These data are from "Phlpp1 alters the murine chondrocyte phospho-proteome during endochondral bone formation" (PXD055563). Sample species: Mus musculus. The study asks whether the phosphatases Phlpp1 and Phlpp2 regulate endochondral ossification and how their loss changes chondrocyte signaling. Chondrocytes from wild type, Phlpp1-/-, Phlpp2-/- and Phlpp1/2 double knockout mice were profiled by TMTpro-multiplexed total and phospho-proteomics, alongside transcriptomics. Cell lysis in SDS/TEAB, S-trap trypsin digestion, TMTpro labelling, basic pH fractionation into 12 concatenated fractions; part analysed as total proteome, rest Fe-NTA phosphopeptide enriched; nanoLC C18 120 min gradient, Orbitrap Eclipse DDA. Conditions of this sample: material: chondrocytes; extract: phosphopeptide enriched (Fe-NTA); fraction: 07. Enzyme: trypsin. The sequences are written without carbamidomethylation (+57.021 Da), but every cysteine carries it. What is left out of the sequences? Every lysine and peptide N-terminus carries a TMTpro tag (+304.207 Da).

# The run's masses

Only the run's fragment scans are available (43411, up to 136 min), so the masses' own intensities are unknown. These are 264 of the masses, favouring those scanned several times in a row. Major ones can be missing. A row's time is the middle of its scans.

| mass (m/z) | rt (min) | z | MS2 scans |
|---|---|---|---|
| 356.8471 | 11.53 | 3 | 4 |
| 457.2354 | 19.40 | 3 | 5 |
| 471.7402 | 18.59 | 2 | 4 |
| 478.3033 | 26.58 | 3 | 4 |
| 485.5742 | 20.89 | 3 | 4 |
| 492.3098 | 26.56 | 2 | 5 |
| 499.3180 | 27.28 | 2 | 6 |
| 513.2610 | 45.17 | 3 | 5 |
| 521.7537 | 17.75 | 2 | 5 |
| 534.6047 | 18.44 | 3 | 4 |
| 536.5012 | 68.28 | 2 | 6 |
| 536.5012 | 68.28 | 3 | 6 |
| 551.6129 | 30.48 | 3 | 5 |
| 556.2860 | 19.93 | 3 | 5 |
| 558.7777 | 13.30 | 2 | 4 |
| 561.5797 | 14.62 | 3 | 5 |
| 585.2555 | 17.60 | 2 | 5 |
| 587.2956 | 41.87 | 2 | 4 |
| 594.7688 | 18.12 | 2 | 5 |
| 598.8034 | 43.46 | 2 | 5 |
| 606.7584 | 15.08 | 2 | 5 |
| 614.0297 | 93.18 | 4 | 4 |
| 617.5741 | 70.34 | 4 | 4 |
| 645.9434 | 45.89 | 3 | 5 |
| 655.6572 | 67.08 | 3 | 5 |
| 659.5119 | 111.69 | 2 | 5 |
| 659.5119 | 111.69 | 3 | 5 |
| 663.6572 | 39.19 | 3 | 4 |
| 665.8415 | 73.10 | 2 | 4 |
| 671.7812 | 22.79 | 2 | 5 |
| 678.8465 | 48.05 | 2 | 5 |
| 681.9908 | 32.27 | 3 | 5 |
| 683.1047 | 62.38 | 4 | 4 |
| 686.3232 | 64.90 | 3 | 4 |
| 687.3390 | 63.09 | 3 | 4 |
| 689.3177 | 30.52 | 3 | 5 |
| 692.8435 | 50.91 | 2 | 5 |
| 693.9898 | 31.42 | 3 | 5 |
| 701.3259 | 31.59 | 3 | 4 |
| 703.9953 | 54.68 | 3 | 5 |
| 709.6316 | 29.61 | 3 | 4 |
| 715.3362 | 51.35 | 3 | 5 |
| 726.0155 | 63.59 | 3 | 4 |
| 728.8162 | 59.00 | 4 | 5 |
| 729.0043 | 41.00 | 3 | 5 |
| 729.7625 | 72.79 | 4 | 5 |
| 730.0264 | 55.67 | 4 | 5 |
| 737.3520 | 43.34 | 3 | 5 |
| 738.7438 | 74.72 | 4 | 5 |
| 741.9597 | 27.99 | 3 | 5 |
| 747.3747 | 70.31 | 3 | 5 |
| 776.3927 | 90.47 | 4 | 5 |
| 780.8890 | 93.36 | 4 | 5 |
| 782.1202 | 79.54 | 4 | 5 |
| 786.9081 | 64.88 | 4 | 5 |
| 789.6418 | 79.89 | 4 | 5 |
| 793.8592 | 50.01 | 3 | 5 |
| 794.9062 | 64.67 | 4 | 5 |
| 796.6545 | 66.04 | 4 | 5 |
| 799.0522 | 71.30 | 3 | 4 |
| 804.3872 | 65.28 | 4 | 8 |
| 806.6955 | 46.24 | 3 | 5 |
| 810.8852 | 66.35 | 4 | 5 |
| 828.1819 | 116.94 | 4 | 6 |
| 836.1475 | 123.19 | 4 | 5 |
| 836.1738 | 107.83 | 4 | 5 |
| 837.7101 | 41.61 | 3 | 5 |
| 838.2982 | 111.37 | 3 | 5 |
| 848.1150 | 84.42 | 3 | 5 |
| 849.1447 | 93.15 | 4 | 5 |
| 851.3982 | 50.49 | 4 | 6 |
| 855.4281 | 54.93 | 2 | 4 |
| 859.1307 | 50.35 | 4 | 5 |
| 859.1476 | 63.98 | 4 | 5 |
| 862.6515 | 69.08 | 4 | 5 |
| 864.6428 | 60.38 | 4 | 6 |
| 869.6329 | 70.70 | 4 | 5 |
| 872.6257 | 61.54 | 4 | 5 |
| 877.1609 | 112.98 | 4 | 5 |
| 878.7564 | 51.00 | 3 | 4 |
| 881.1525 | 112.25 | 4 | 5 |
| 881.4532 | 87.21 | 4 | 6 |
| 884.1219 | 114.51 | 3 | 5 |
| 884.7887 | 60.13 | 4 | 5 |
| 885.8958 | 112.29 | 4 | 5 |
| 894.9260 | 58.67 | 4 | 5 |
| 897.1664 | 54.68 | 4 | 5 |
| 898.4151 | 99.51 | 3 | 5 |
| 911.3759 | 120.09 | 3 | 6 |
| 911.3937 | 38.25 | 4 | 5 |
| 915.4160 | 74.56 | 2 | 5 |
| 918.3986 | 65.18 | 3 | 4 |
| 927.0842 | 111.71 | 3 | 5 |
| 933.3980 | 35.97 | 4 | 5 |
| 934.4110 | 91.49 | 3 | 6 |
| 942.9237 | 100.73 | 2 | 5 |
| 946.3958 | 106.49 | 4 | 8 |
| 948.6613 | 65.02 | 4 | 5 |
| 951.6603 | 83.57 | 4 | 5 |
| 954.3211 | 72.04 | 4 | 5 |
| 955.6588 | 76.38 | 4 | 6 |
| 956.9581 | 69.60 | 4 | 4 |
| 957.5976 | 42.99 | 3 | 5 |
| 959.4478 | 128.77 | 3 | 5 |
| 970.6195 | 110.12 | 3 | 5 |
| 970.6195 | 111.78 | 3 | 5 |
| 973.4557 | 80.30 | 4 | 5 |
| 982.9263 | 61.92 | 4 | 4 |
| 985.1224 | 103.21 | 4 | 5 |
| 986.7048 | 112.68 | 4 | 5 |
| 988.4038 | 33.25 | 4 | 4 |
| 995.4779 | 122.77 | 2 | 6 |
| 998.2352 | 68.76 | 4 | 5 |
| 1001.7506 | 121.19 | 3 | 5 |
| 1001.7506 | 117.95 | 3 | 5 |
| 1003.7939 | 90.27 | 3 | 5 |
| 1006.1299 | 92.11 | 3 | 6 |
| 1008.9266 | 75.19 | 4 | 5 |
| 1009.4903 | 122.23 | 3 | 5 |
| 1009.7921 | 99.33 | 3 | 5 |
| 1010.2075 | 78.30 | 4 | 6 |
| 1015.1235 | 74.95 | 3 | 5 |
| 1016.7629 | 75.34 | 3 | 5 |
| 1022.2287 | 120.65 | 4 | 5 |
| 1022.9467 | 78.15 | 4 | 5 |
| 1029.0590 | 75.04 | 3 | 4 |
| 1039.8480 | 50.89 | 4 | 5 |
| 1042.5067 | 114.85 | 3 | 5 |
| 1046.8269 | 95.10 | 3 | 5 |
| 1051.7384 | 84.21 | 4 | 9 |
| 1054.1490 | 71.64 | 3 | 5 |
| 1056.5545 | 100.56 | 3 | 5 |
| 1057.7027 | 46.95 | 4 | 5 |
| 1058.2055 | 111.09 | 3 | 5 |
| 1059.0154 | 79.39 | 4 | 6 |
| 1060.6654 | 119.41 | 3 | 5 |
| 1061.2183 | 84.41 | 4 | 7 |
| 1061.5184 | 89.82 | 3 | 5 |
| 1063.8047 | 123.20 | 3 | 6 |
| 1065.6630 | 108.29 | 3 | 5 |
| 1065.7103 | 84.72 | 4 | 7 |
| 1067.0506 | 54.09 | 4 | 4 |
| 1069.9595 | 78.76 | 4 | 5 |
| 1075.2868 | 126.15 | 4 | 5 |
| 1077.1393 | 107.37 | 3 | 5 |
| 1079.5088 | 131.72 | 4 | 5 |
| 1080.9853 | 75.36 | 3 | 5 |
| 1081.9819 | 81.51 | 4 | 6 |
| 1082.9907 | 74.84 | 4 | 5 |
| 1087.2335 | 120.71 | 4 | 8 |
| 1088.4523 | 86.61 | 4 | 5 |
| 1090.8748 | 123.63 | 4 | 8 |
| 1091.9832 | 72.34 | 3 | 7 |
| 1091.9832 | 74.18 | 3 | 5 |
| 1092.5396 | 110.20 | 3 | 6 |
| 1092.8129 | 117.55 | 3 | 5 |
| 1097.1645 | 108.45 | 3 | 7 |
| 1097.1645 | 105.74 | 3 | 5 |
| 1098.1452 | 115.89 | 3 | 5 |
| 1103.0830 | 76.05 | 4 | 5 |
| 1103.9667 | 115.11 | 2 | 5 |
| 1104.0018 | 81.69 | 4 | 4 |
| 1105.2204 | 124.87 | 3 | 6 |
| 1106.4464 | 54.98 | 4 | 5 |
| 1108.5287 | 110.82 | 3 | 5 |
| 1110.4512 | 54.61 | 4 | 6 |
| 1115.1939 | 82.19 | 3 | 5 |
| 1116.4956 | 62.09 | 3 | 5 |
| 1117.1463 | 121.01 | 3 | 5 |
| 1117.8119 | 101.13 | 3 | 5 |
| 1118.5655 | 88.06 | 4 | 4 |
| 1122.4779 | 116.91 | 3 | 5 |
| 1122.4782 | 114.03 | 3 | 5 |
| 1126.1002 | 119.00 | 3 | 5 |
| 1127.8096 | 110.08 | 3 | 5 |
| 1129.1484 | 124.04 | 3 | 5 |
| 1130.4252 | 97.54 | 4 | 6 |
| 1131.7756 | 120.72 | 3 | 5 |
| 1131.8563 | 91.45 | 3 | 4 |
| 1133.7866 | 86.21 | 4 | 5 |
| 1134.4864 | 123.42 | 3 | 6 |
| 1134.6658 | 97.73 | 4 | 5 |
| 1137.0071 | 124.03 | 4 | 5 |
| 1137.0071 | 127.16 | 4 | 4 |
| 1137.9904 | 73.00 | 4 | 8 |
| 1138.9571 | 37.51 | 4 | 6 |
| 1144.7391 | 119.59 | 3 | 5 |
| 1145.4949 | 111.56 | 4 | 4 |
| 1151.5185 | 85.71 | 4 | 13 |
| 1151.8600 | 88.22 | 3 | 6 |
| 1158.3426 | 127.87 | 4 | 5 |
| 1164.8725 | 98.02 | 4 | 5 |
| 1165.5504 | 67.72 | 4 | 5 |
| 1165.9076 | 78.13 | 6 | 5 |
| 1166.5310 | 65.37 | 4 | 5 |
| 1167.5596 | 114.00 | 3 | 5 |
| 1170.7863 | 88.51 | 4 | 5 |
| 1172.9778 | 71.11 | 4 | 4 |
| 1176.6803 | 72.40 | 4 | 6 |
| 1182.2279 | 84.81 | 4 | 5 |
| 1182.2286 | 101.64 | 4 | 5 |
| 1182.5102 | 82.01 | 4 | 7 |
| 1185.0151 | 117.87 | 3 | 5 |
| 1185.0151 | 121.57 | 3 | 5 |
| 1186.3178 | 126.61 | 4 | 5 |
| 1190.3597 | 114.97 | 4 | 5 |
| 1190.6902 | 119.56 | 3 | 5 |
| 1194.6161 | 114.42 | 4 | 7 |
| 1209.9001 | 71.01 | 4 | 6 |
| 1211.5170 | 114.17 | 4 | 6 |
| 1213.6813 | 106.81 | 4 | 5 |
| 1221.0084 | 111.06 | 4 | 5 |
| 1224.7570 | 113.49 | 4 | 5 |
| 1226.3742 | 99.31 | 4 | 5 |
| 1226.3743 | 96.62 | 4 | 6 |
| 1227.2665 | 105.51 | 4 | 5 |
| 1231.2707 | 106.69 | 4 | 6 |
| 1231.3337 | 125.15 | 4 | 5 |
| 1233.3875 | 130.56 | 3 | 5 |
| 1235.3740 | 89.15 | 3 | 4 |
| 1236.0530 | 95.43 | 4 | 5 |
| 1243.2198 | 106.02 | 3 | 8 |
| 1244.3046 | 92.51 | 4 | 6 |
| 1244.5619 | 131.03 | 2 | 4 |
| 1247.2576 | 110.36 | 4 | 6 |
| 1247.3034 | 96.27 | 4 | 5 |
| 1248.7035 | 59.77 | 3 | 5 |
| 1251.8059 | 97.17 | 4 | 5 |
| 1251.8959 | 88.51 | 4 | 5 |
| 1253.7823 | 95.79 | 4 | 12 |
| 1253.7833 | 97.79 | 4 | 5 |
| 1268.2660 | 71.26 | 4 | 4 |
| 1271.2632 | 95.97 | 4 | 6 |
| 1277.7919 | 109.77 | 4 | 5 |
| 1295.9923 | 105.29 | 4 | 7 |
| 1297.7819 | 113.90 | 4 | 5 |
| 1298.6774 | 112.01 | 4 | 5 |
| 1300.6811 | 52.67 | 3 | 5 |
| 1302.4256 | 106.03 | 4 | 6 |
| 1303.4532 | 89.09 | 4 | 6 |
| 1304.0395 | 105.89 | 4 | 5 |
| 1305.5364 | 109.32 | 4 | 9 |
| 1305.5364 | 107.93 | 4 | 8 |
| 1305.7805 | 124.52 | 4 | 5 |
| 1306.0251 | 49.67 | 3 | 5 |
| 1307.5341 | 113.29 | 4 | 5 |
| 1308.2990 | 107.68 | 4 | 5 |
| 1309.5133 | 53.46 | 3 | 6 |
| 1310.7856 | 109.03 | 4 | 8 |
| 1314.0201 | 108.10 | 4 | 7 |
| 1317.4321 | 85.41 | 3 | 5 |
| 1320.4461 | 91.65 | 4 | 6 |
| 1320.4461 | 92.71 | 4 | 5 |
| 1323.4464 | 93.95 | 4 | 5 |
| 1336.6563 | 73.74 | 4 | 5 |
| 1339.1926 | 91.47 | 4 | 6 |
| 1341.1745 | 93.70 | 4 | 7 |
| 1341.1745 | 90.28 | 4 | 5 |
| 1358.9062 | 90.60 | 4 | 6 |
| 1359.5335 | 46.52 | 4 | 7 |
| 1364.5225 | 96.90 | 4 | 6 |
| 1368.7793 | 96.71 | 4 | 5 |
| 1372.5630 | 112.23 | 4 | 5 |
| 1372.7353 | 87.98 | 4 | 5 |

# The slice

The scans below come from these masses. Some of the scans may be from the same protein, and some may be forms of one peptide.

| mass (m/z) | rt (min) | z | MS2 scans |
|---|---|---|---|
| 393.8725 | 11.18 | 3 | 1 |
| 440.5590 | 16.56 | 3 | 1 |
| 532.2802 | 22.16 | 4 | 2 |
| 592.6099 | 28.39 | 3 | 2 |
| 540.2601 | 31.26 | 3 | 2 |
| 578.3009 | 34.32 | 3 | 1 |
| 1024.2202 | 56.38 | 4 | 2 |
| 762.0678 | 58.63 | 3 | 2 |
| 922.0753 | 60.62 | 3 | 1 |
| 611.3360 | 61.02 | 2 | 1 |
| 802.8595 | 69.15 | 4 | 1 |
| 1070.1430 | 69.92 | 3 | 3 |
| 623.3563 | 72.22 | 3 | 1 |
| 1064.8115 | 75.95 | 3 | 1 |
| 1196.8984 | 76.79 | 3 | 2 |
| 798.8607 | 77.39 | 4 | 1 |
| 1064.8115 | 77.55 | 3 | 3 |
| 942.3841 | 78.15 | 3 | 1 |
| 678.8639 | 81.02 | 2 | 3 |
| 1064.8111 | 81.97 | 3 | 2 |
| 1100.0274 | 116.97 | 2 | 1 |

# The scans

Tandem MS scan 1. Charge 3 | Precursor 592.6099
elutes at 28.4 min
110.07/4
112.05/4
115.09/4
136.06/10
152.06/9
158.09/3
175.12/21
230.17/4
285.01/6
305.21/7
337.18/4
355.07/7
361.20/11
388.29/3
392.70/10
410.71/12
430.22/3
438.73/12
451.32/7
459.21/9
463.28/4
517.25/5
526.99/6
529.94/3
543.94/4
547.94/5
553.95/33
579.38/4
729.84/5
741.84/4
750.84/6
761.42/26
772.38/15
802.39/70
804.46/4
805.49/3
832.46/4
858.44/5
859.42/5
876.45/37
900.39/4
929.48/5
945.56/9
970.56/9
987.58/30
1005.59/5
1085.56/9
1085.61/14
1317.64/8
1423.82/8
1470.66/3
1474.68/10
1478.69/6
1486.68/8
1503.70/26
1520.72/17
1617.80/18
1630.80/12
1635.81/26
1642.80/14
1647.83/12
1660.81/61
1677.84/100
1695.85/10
Peak identities: 158.09 [y1-NH3], 175.12 [y1], 305.21 [intact tag], 337.18 [y5-H3PO4^2+], 361.20 [y2], 430.22 [y3-H3PO4], 438.73 [b6^2+], 459.21 [y7-H3PO4^2+], 517.25 [y4-H3PO4], 761.42 [b5], 802.39 [y6-H3PO4], 858.44 [b6-H2O], 859.42 [b6-NH3], 876.45 [b6], 1317.64 [b10-H3PO4]
Peptide: RGGADDERSS[Phospho]WR 70%; else RGGADDERS[Phospho]SWR 25%
Too few site-determining ions to place the modification firmly.

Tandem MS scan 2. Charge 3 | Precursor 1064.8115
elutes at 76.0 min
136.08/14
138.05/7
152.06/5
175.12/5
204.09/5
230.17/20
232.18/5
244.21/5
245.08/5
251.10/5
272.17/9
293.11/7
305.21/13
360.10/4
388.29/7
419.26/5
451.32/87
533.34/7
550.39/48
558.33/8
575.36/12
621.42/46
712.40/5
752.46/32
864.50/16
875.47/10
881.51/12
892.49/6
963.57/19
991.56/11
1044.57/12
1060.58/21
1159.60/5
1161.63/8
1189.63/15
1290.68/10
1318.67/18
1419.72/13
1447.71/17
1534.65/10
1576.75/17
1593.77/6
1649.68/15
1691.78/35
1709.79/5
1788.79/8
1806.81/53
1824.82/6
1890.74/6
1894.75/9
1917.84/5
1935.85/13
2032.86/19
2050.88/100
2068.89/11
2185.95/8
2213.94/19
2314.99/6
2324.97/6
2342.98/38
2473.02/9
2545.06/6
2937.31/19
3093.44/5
Peak identities: 136.08 [Imm-Y], 245.08 [int. ED], 293.11 [int. YE], 305.21 [intact tag], 360.10 [int. EDD], 419.26 [b1], 451.32 [y1], 550.39 [y2], 558.33 [b2-NH3], 575.36 [b2], 621.42 [y3], 712.40 [b4-NH3], 752.46 [y4], 864.50 [a5], 875.47 [b5-NH3], 881.51 [y5], 892.49 [b5], 963.57 [a6], 991.56 [b6], 1044.57 [y6], 1060.58 [b7-H3PO4], 1159.60 [y7], 1189.63 [b8-H3PO4], 1318.67 [b9-H3PO4], 1447.71 [b10-H3PO4], 1576.75 [b11-H3PO4], 1691.78 [b12-H3PO4], 1806.81 [b13-H3PO4], 1935.85 [b14-H3PO4], 2050.88 [b15-H3PO4], 2213.94 [b16-H3PO4], 2342.98 [b17-H3PO4], 2545.06 [b19-H3PO4]
Peptide: NRPGYVS[Phospho]EEEEDDEDYEMAVK 99%

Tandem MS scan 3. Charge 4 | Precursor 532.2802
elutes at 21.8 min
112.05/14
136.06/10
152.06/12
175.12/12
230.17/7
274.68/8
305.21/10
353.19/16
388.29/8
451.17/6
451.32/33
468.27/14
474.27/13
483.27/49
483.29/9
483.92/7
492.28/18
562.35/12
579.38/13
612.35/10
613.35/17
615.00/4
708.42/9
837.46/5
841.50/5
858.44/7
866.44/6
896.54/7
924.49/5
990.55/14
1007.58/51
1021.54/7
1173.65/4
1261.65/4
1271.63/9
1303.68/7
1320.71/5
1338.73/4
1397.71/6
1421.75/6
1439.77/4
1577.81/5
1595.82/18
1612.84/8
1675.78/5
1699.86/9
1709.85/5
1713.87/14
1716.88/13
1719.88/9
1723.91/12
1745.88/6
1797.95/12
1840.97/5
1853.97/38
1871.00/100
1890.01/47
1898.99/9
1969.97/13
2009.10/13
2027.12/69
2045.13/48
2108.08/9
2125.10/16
Peak identities: 274.68 [b2^2+], 305.21 [intact tag], 451.32 [y1], 562.35 [y2-NH3], 579.38 [y2], 708.42 [y3], 837.46 [y4], 924.49 [y5], 1007.58 [b6-H3PO4], 1021.54 [y6], 1271.63 [b8-H2O], 1320.71 [b9-H3PO4], 1577.81 [b11-H3PO4], 1675.78 [b11]
Peptide: SRPHRS[Phospho]PSEEQK 90%; else S[Phospho]RPHRSPSEEQK 5%
Too few site-determining ions to place the modification firmly.

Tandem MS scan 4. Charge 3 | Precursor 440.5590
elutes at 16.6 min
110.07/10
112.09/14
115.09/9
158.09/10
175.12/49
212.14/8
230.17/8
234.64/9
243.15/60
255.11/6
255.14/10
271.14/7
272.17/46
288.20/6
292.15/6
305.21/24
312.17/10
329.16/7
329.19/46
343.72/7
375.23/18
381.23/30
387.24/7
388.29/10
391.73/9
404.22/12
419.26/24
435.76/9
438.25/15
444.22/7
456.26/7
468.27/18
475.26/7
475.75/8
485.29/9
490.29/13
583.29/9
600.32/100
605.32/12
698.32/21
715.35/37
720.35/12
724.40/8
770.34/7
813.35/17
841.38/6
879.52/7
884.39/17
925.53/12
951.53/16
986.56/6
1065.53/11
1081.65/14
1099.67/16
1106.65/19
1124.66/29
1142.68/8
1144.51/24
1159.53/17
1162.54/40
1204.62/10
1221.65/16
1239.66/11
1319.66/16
Peak identities: 112.09 [Imm-R-NH3], 158.09 [y1-NH3], 175.12 [y1], 234.64 [y4-NH3^2+], 243.15 [y4^2+], 255.14 [y2-NH3], 272.17 [y2], 292.15 [y5-NH3^2+], 305.21 [intact tag], 312.17 [y3-NH3], 329.16 [int. DRG], 329.19 [y3], 419.26 [b1], 468.27 [y4-NH3], 485.29 [y4], 490.29 [b2], 583.29 [y5-NH3], 600.32 [y5], 605.32 [b3], 698.32 [y6-NH3], 715.35 [y6], 720.35 [b4], 813.35 [y7-NH3], 884.39 [y8-NH3], 1319.66 [precursor]
Peptide: NADDDRGPR 99%

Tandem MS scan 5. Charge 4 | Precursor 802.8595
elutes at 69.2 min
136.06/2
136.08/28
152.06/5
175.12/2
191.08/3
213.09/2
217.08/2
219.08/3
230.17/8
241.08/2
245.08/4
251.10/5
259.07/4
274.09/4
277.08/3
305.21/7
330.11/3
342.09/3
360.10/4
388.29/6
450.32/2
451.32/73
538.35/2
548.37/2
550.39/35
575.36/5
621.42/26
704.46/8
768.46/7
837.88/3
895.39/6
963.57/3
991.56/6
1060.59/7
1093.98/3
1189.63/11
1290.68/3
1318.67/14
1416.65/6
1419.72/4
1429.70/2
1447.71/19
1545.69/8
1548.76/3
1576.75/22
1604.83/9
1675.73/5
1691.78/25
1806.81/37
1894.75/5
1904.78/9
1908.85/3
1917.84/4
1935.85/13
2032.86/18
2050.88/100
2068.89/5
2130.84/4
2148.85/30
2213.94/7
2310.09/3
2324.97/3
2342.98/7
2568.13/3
Against scan 2, the neutral mass is about 16.00 Da heavier. Recurring here: that scan's b2, b6, y1, y2 and y3. Moved by the same mass: that scan's y4 to 768.46.
Peak identities: 136.08 [Imm-Y], 191.08 [int. M[Oxidation]A-CO], 217.08 [int. ED-CO], 219.08 [int. M[Oxidation]A], 245.08 [int. ED], 259.07 [int. EM[Oxidation]-H2O], 277.08 [int. EM[Oxidation]], 305.21 [intact tag], 342.09 [int. EDD-H2O], 360.10 [int. EDD], 451.32 [y1], 550.39 [y2], 575.36 [b2], 621.42 [y3], 704.46 [y4-CH4SO], 768.46 [y4], 895.39 [b12^2+], 963.57 [a6], 991.56 [b6], 1189.63 [b8-H3PO4], 1318.67 [b9-H3PO4], 1416.65 [b9], 1447.71 [b10-H3PO4], 1545.69 [b10], 1576.75 [b11-H3PO4], 1691.78 [b12-H3PO4], 1806.81 [b13-H3PO4], 1904.78 [b13], 1935.85 [b14-H3PO4], 2032.86 [y14-H2O], 2130.84 [b15-H2O], 2148.85 [b15], 2213.94 [b16-H3PO4], 2342.98 [b17-H3PO4]
Peptide: NRPGYVS[Phospho]EEEEDDEDYEM[Oxidation]AVK 99%

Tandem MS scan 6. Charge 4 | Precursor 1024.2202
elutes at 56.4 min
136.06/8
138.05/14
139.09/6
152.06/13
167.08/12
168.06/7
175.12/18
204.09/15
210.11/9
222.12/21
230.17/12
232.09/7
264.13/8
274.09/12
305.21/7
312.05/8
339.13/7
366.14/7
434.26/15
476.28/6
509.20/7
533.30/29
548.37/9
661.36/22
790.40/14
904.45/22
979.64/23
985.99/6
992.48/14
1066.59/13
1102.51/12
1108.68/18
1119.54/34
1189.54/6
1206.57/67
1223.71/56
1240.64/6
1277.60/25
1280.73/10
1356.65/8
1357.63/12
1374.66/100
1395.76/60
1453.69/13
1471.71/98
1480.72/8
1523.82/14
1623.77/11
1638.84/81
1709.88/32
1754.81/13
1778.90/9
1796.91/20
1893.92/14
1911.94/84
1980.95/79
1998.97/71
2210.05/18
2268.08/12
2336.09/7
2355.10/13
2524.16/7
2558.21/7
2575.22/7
Peak identities: 175.12 [y1], 305.21 [intact tag], 434.26 [b1], 476.28 [y4], 533.30 [y5], 661.36 [y6], 790.40 [y7], 904.45 [y8], 979.64 [b3], 1102.51 [y10-NH3], 1108.68 [b4], 1119.54 [y10], 1189.54 [y11-NH3], 1206.57 [y11], 1223.71 [b5], 1277.60 [y12], 1280.73 [b6], 1356.65 [y13-H2O], 1357.63 [y13-NH3], 1374.66 [y13], 1395.76 [b7], 1453.69 [y14-H2O], 1471.71 [y14], 1523.82 [b8], 1638.84 [b9], 1709.88 [b10], 1778.90 [b11-H2O], 1796.91 [b11], 1893.92 [b12-H2O], 1911.94 [b12], 1980.95 [b13-H2O], 1998.97 [b13], 2268.08 [b16]
Peptide: EIKEDGDQDASDSPN[Deamidated]GS[Phospho]TSPPASQSNEQGSTLR 85%; else EIKEDGDQDASDSPNGSTS[Phospho]PPASQSNEQGSTLR isolated at M+1 5%

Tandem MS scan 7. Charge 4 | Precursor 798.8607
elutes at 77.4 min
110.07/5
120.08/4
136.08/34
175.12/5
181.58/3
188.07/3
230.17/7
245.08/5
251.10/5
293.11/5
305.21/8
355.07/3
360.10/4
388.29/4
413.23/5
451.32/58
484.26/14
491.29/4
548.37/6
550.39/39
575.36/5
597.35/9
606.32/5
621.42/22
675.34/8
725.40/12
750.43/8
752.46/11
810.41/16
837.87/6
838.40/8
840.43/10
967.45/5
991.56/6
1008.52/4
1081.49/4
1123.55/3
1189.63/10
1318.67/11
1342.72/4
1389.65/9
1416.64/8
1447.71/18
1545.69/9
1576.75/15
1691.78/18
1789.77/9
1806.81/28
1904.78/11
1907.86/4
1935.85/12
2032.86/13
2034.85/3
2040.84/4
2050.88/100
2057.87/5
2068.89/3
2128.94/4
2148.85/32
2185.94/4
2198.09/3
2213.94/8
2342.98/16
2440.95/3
Same neutral mass as scan 2, at another charge. Shared peaks include scan 2's b2, b6, y1, y2, y3 and y4.
Peak identities: 136.08 [Imm-Y], 245.08 [int. ED], 293.11 [int. YE], 305.21 [intact tag], 360.10 [int. EDD], 451.32 [y1], 550.39 [y2], 575.36 [b2], 621.42 [y3], 752.46 [y4], 837.87 [b11^2+], 991.56 [b6], 1189.63 [b8-H3PO4], 1318.67 [b9-H3PO4], 1416.64 [b9], 1447.71 [b10-H3PO4], 1545.69 [b10], 1576.75 [b11-H3PO4], 1691.78 [b12-H3PO4], 1789.77 [b12], 1806.81 [b13-H3PO4], 1904.78 [b13], 1935.85 [b14-H3PO4], 2034.85 [y14], 2050.88 [b15-H3PO4], 2148.85 [b15], 2213.94 [b16-H3PO4], 2342.98 [b17-H3PO4], 2440.95 [b17]
Peptide: NRPGYVS[Phospho]EEEEDDEDYEMAVK 99%

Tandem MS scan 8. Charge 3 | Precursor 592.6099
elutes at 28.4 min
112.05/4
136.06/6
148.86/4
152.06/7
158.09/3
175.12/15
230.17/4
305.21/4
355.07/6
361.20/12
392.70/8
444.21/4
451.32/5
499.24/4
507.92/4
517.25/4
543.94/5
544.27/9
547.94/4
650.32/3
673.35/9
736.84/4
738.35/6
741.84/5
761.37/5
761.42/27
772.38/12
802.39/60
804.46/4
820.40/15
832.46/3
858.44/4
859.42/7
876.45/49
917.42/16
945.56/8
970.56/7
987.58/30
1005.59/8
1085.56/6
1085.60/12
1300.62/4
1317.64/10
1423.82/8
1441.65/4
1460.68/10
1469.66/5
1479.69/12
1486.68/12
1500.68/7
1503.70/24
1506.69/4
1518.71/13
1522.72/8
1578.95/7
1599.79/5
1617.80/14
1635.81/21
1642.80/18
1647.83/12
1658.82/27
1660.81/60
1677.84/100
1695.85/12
Peak identities: 158.09 [y1-NH3], 175.12 [y1], 305.21 [intact tag], 361.20 [y2], 517.25 [y4-H3PO4], 673.35 [y5-H3PO4], 761.42 [b5], 802.39 [y6-H3PO4], 858.44 [b6-H2O], 859.42 [b6-NH3], 876.45 [b6], 917.42 [y7-H3PO4], 1317.64 [b10-H3PO4], 1503.70 [b11-H3PO4]
Peptide: RGGADDERSS[Phospho]WR 60%; else RGGADDERS[Phospho]SWR 40%
Too few site-determining ions to place the modification firmly.

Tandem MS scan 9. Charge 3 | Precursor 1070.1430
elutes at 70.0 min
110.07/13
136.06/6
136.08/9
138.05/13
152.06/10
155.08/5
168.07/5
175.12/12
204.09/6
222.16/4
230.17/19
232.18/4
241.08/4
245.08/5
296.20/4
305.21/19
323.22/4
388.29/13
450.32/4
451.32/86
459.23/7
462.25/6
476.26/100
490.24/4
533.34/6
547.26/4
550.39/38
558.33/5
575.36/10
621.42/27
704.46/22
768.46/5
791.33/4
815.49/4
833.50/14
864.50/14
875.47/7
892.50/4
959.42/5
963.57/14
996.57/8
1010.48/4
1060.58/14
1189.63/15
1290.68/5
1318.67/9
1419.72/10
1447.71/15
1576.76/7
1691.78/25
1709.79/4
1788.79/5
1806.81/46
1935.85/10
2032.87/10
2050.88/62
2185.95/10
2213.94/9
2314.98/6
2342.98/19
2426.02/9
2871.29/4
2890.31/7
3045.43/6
The same neutral mass as scan 5, in a different charge state. The peaks in common include scan 5's b2, y1, y2, y3 and y4.
Peak identities: 136.08 [Imm-Y], 155.08 [int. PG], 245.08 [int. ED], 305.21 [intact tag], 451.32 [y1], 550.39 [y2], 558.33 [b2-NH3], 575.36 [b2], 621.42 [y3], 704.46 [y4-CH4SO], 768.46 [y4], 833.50 [y5-CH4SO], 864.50 [a5], 875.47 [b5-NH3], 892.50 [b5], 996.57 [y6-CH4SO], 1189.63 [b8-H3PO4], 1318.67 [b9-H3PO4], 1447.71 [b10-H3PO4], 1576.76 [b11-H3PO4], 1691.78 [b12-H3PO4], 1806.81 [b13-H3PO4], 1935.85 [b14-H3PO4], 2213.94 [b16-H3PO4], 2342.98 [b17-H3PO4]
Peptide: NRPGYVS[Phospho]EEEEDDEDYEM[Oxidation]AVK 99%

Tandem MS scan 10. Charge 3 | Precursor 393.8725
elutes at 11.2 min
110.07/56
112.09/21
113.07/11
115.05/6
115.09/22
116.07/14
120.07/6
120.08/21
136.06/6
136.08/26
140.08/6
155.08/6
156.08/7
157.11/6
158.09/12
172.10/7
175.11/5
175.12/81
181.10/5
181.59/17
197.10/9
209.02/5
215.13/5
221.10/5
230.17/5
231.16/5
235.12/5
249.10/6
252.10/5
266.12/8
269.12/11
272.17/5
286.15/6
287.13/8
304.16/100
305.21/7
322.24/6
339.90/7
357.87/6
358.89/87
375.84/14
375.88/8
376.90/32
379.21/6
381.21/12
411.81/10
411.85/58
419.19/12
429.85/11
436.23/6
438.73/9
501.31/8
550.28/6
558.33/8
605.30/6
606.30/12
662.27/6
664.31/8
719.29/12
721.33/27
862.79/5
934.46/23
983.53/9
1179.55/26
Peak identities: 112.09 [Imm-R-NH3], 157.11 [y1-H2O], 158.09 [y1-NH3], 175.12 [y1], 231.16 [b1^2+], 286.15 [y2-H2O], 287.13 [y2-NH3], 304.16 [y2], 305.21 [intact tag], 381.21 [b5^2+], 419.19 [y3], 438.73 [b6^2+], 501.31 [b2-NH3], 558.33 [b3-NH3], 662.27 [y6], 719.29 [y7]
Peptide: RGGADDER 99%

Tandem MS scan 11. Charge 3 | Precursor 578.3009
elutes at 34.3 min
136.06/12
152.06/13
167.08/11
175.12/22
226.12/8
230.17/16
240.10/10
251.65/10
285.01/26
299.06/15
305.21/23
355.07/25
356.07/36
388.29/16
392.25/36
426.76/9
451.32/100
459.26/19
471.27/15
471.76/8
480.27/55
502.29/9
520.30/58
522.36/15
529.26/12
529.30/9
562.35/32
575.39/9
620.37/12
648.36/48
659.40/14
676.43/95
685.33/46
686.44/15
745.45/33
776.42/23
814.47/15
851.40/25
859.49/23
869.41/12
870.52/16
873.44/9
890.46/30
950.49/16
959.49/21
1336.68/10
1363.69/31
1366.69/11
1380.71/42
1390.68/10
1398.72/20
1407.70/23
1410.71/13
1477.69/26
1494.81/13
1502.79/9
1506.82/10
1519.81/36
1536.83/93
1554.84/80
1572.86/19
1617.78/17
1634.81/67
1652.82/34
Peak identities: 305.21 [intact tag], 392.25 [b1], 451.32 [y1], 502.29 [b2-H2O], 520.30 [b2], 562.35 [y2-NH3], 620.37 [a3], 648.36 [b3], 659.40 [y3-NH3], 676.43 [y3], 745.45 [y4-H3PO4], 776.42 [b4], 859.49 [y5-H3PO4], 873.44 [b5-NH3], 890.46 [b5], 959.49 [b6-H3PO4]
Peptide: SQQQNS[Phospho]PQK 99%

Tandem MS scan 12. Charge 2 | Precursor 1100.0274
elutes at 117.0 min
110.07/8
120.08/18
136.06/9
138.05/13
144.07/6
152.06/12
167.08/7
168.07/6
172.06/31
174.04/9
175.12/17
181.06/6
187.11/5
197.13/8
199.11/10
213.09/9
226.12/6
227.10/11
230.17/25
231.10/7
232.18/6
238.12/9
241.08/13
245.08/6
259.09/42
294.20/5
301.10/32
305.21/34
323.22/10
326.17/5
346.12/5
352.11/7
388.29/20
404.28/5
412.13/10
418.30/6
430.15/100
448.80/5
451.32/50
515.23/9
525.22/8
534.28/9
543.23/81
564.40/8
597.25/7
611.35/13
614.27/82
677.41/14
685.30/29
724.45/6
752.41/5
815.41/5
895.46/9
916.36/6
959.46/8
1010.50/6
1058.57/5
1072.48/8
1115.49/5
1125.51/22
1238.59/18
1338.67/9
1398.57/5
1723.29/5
Peak identities: no assignments
Peptide: none found

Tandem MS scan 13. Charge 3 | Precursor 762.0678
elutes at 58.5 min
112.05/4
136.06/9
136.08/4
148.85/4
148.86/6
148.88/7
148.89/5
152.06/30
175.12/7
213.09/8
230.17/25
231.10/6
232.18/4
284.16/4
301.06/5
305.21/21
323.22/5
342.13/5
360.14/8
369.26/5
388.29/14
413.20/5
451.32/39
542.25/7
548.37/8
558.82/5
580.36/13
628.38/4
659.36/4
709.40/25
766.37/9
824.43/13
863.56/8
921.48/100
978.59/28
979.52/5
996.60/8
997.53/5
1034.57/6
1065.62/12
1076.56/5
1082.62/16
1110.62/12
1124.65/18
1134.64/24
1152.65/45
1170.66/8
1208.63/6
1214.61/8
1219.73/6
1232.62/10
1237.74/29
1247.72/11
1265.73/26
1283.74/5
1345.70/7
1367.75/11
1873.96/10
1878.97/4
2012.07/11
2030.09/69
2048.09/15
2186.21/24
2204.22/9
Peak identities: 305.21 [intact tag], 342.13 [int. PDE], 369.26 [b1^2+], 413.20 [int. SIPD], 451.32 [y1], 580.36 [y2], 709.40 [y3], 824.43 [y4], 863.56 [b3-H3PO4], 921.48 [y5], 978.59 [b4-H3PO4], 1034.57 [y6], 1065.62 [b5-H3PO4], 1076.56 [b4], 1152.65 [b6-H3PO4], 1208.63 [y8], 1232.62 [b6-H2O], 1265.73 [b7-H3PO4], 1345.70 [b7-H2O]
Peptide: KGS[Phospho]DSSIPDEEK 80%; else KGSDS[Phospho]SIPDEEK 15%; else KGSDSS[Phospho]IPDEEK 5%
Too few site-determining ions to place the modification firmly.

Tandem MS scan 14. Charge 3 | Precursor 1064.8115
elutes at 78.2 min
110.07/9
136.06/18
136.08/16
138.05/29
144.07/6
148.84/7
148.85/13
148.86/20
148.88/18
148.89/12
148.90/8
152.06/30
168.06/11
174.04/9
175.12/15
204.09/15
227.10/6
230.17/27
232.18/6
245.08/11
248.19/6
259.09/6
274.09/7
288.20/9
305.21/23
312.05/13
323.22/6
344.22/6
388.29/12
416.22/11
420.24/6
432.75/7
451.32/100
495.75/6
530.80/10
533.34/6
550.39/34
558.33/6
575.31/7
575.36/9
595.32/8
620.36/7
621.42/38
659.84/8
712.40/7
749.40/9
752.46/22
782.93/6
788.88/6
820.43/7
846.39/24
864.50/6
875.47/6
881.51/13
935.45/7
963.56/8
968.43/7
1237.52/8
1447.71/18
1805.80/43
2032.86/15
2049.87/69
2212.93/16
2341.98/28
Same precursor as scan 2, but 2 min later. The peaks in common include scan 2's b2, y1, y2, y3, y4 and y5.
Peak identities: 136.08 [Imm-Y], 305.21 [intact tag], 451.32 [y1], 530.80 [b7-H3PO4^2+], 550.39 [y2], 558.33 [b2-NH3], 575.36 [b2], 595.32 [b8-H3PO4^2+], 621.42 [y3], 659.84 [b9-H3PO4^2+], 712.40 [b4-NH3], 752.46 [y4], 788.88 [b11-H3PO4^2+], 846.39 [b12-H3PO4^2+], 875.47 [b5-NH3], 881.51 [y5], 968.43 [b14-H3PO4^2+], 1237.52 [b18-H3PO4^2+], 1447.71 [b10-H3PO4]
Peptide: NRPGYVS[Phospho]EEEEDDEDYEMAVK 99%

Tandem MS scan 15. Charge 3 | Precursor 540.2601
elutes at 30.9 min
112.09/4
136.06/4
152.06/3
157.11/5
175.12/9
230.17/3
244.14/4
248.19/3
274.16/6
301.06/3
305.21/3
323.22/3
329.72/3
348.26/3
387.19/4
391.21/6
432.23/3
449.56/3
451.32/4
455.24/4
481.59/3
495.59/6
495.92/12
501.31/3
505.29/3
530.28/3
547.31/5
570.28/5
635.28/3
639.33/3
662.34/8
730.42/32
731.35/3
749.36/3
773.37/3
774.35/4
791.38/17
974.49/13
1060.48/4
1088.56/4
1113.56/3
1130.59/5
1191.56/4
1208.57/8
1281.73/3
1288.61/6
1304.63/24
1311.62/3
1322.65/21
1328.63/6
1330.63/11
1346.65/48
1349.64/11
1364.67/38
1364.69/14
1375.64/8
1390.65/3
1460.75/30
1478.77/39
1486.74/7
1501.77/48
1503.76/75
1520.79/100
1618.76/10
Peak identities: 112.09 [Imm-R-NH3], 157.11 [y1-H2O], 175.12 [y1], 244.14 [y2-H3PO4], 274.16 [y4-H3PO4^2+], 305.21 [intact tag], 391.21 [y3-H3PO4], 501.31 [b2-NH3], 547.31 [y4-H3PO4], 639.33 [b8^2+], 662.34 [y5-H3PO4], 730.42 [b4], 791.38 [y6-H3PO4], 974.49 [b6], 1060.48 [y9-H3PO4], 1113.56 [b7-NH3], 1130.59 [b7], 1618.76 [precursor]
Peptide: RGPDEDRFS[Phospho]R 99%

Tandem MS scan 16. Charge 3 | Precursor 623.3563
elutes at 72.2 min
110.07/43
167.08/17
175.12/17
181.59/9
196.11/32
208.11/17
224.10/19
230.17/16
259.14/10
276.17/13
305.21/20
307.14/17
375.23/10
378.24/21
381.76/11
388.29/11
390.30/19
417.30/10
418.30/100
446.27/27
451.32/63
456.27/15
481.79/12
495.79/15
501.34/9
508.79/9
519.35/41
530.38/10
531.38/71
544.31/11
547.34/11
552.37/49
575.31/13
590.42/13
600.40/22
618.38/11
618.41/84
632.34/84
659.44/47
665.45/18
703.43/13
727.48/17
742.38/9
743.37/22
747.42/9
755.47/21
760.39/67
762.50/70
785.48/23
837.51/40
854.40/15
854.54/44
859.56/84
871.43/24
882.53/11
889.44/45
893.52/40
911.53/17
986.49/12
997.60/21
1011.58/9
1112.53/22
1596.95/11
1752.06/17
Peak identities: 110.07 [Imm-H], 305.21 [intact tag], 378.24 [b4^2+], 381.76 [y4^2+], 390.30 [a1], 418.30 [b1], 451.32 [y1], 456.27 [b6-H3PO4^2+], 501.34 [b2-H2O], 519.35 [b2], 552.37 [y2], 590.42 [a3], 600.40 [b3-H2O], 618.41 [b3], 665.45 [y3], 727.48 [a4], 755.47 [b4], 762.50 [y4], 859.56 [y5], 911.53 [b6-H3PO4]
Peptide: ITVHSS[Phospho]PPLTK 50%; else ITVHS[Phospho]SPPLTK 45%
Too few site-determining ions to place the modification firmly.

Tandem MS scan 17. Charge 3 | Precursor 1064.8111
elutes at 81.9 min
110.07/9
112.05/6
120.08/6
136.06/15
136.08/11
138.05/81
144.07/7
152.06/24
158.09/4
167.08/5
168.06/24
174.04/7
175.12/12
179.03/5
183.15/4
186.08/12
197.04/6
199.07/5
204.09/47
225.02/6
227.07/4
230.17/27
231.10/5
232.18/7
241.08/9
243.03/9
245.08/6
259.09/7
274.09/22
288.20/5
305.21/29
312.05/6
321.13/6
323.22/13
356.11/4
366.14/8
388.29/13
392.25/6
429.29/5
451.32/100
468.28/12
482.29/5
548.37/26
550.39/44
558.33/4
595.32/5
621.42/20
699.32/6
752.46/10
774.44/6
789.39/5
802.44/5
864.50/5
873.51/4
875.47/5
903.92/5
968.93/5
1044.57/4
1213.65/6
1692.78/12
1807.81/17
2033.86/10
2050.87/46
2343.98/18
Same precursor as scan 2, but 6 min later. Shared peaks include scan 2's y1, y2, y3, y4 and y6.
Peak identities: 136.08 [Imm-Y], 305.21 [intact tag], 451.32 [y1], 550.39 [y2], 558.33 [b2-NH3], 595.32 [b8-H3PO4^2+], 621.42 [y3], 752.46 [y4], 875.47 [b5-NH3], 903.92 [b13-H3PO4^2+], 1044.57 [y6], 2050.87 [b15-H3PO4]
Peptide: NRPGYVS[Phospho]EEEEDDEDYEMAVK 90%

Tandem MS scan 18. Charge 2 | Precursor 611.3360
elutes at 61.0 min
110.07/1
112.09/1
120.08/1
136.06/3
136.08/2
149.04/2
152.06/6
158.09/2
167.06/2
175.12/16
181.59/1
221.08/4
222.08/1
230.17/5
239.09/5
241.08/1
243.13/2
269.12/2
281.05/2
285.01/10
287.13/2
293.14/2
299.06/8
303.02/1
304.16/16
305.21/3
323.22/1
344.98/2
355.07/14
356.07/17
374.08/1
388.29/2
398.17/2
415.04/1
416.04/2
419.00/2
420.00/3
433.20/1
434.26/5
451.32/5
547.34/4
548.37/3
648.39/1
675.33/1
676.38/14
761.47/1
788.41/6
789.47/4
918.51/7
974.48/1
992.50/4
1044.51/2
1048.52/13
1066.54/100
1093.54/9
Peak identities: 112.09 [Imm-R-NH3], 158.09 [y1-NH3], 175.12 [y1], 287.13 [y2-NH3], 304.16 [y2], 305.21 [intact tag], 433.20 [y3], 434.26 [b1], 547.34 [b2], 648.39 [a3], 675.33 [y5], 676.38 [b3], 761.47 [a4], 788.41 [y6], 789.47 [b4], 918.51 [b5]
Peptide: ELEIEER 99%

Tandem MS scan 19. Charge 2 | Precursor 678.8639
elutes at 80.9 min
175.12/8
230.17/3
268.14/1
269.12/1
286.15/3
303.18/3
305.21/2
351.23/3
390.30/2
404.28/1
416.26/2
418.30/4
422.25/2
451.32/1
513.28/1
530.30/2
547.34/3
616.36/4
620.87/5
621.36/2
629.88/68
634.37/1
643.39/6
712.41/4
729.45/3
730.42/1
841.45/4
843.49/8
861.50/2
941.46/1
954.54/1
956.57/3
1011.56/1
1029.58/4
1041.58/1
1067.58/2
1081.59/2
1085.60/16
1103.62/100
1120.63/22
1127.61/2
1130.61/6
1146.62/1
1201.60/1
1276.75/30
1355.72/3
Peak identities: 175.12 [y1], 286.15 [y2-NH3], 303.18 [y2], 305.21 [intact tag], 390.30 [a1], 416.26 [y3], 418.30 [b1], 513.28 [y4-NH3], 530.30 [y4], 547.34 [b2], 616.36 [b3-H3PO4], 629.88 [precursor-H3PO4^2+], 643.39 [y5], 712.41 [y6-H3PO4], 729.45 [b4-H3PO4], 841.45 [y7-H3PO4], 843.49 [b5-H3PO4], 941.46 [b5], 956.57 [b6-H3PO4]
Peptide: LES[Phospho]LNIQR 99%

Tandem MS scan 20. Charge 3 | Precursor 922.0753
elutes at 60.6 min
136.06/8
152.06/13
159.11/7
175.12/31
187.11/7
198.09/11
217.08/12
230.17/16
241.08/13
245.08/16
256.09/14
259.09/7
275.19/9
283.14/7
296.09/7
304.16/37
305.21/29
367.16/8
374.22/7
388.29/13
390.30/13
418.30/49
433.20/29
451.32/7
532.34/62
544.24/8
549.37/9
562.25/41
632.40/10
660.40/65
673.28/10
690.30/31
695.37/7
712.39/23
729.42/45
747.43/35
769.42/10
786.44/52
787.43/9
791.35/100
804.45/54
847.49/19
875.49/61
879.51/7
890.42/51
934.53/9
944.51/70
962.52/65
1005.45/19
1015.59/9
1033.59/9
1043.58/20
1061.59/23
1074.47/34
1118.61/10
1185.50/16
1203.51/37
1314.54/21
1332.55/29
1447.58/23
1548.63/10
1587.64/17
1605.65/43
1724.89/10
Peak identities: 159.11 [int. SV-CO], 175.12 [y1], 187.11 [int. SV], 217.08 [int. TD], 241.08 [int. EE-H2O], 245.08 [int. DE], 259.09 [int. EE], 304.16 [y2], 305.21 [intact tag], 390.30 [a1], 418.30 [b1], 433.20 [y3], 532.34 [b2], 544.24 [y4-H2O], 562.25 [y4], 632.40 [a3], 660.40 [b3], 673.28 [y5-NH3], 690.30 [y5], 729.42 [b4-H2O], 747.43 [b4], 786.44 [b5-H2O], 787.43 [b5-NH3], 791.35 [y6], 804.45 [b5], 847.49 [a6], 875.49 [b6], 890.42 [y7], 934.53 [a7], 944.51 [b7-H2O], 962.52 [b7], 1005.45 [y8], 1033.59 [a8], 1043.58 [b8-H2O], 1061.59 [b8], 1074.47 [y9-H3PO4], 1118.61 [b9], 1203.51 [y10-H3PO4], 1332.55 [y11-H3PO4], 1447.58 [y12-H3PO4], 1548.63 [y13-H3PO4], 1605.65 [y14-H3PO4]
Peptide: LNQSGASVGTDEES[Phospho]DVTQEEER 99%

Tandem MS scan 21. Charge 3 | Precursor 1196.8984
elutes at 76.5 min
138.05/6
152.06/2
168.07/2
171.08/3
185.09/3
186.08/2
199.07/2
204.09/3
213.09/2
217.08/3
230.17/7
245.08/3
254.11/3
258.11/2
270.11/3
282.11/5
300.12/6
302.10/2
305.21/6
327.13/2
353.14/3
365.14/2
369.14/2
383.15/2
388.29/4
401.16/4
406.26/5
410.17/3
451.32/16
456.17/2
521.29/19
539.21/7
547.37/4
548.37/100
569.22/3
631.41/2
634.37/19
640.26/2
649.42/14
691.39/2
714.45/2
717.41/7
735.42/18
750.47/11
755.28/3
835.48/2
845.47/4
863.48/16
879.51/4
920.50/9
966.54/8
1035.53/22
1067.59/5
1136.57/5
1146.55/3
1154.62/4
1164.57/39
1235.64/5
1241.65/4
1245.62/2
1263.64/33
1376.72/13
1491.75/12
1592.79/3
Peak identities: 199.07 [int. DT-H2O], 217.08 [int. DT], 245.08 [int. DE], 258.11 [int. EAG], 302.10 [int. GDE], 305.21 [intact tag], 401.16 [int. GDEV], 406.26 [b1], 451.32 [y1], 521.29 [b2], 548.37 [y2], 631.41 [y3-H2O], 634.37 [b3], 649.42 [y3], 717.41 [b4-H2O], 735.42 [b4], 750.47 [y4], 835.48 [a5], 845.47 [b5-H2O], 863.48 [b5], 879.51 [y5], 920.50 [b6], 966.54 [y6], 1035.53 [b7], 1067.59 [y7], 1136.57 [a8], 1146.55 [b8-H2O], 1154.62 [y8], 1164.57 [b8], 1235.64 [a9], 1241.65 [y9], 1245.62 [b9-H2O], 1263.64 [b9], 1376.72 [b10], 1491.75 [b11], 1592.79 [b12]
Peptide: TDLTQGDEVIDTTS[Phospho]EAGETSSTSETTPK 50%; else TDLTQGDEVIDTT[Phospho]SEAGETSSTSETTPK 25%; else TDLTQGDEVIDTTSEAGET[Phospho]SSTSETTPK 20%
Too few site-determining ions to place the modification firmly.

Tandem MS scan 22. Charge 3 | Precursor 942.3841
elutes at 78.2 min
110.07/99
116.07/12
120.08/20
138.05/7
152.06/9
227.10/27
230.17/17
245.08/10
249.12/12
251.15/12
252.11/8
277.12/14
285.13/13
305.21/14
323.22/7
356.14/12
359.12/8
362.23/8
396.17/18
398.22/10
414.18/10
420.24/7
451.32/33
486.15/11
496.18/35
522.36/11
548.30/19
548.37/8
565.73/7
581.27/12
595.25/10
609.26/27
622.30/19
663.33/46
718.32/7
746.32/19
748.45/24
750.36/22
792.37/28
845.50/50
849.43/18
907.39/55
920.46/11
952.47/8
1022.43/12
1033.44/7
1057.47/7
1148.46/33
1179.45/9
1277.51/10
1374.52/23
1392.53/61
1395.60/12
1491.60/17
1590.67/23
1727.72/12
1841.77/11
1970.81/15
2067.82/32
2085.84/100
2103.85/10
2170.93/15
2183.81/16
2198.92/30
Peak identities: 110.07 [Imm-H], 116.07 [y1], 120.08 [Imm-F], 227.10 [y2-H2O], 245.08 [int. ED], 249.12 [int. FE-CO], 251.15 [int. IH], 252.11 [int. HN], 277.12 [int. FE], 285.13 [int. HF], 305.21 [intact tag], 359.12 [int. NED], 362.23 [b1], 396.17 [int. HFE-H2O], 398.22 [int. IHF], 414.18 [int. HFE], 496.18 [int. HNED], 548.30 [b3], 663.33 [b4], 792.37 [b5], 907.39 [b6], 1033.44 [b8-H3PO4], 1148.46 [b9-H3PO4], 1277.51 [b10-H3PO4], 1392.53 [b11-H3PO4], 1491.60 [b12-H3PO4], 1590.67 [b13-H3PO4], 1727.72 [b14-H3PO4], 1841.77 [b15-H3PO4], 1970.81 [b16-H3PO4], 2085.84 [b17-H3PO4], 2183.81 [b17], 2198.92 [b18-H3PO4]
Peptide: GGEDEDGS[Phospho]DEDVVHNEDIHFEP 99%

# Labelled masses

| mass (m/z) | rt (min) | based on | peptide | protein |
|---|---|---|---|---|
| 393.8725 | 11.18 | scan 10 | RGGADDER | Eif3a |
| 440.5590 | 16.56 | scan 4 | NADDDRGPR | Eif3a |
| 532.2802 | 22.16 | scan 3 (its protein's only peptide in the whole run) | SRPHRS[Phospho]PSEEQK (site uncertain) | Cir1 (rests on one peptide) |
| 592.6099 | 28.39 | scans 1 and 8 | RGGADDERSS[Phospho]WR (site uncertain) | Eif3a |
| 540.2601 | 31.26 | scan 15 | RGPDEDRFS[Phospho]R | Eif3a |
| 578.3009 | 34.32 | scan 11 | SQQQNS[Phospho]PQK | Jmjd1c |
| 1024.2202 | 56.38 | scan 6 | EIKEDGDQDASDSPN[Deamidated]GS[Phospho]TSPPASQSNEQGSTLR (modification uncertain) | Jmjd1c |
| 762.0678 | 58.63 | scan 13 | KGS[Phospho]DSSIPDEEK (site uncertain) | Jmjd1c |
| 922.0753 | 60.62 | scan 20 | LNQSGASVGTDEES[Phospho]DVTQEEER | Ranbp2 |
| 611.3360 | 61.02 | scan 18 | ELEIEER | Eif3a |
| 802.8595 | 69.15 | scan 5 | NRPGYVS[Phospho]EEEEDDEDYEM[Oxidation]AVK | Ranbp2 |
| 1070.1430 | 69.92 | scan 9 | NRPGYVS[Phospho]EEEEDDEDYEM[Oxidation]AVK | Ranbp2 |
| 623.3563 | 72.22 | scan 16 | ITVHSS[Phospho]PPLTK (site uncertain) | Jmjd1c |
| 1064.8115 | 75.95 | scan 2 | NRPGYVS[Phospho]EEEEDDEDYEMAVK | Ranbp2 |
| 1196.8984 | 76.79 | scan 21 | TDLTQGDEVIDTTS[Phospho]EAGETSSTSETTPK (site uncertain) | Ranbp2 |
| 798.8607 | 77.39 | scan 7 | NRPGYVS[Phospho]EEEEDDEDYEMAVK | Ranbp2 |
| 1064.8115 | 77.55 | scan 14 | NRPGYVS[Phospho]EEEEDDEDYEMAVK | Ranbp2 |
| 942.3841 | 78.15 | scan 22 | GGEDEDGS[Phospho]DEDVVHNEDIHFEP | Ranbp2 |
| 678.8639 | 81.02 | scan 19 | LES[Phospho]LNIQR | Eif3a |
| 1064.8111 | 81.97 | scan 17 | NRPGYVS[Phospho]EEEEDDEDYEMAVK | Ranbp2 |
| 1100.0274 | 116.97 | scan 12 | not assigned | - |

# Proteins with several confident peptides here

- Scans 1, 4, 8, 10, 15, 18 and 19: 6 peptides of Eukaryotic translation initiation factor 3 subunit A (Eif3a, P23116). These scans cover residues 582-589, 862-868, 970-979 and 1050-1070 of its 1344 residues.
- Scans 2, 5, 7, 9, 14, 17, 20, 21 and 22: 4 peptides of E3 SUMO-protein ligase RanBP2 (Ranbp2, Q9ERU9). These scans cover residues 2121-2142, 2317-2344, 2499-2519 and 2722-2743 of its 3053 residues.
- Scans 6, 11, 13 and 16: 4 peptides of Probable JmjC domain-containing histone demethylation protein 2C (Jmjd1c, Q69ZK6). These scans cover residues 133-144, 757-767, 1784-1792 and 1845-1877 of its 2350 residues.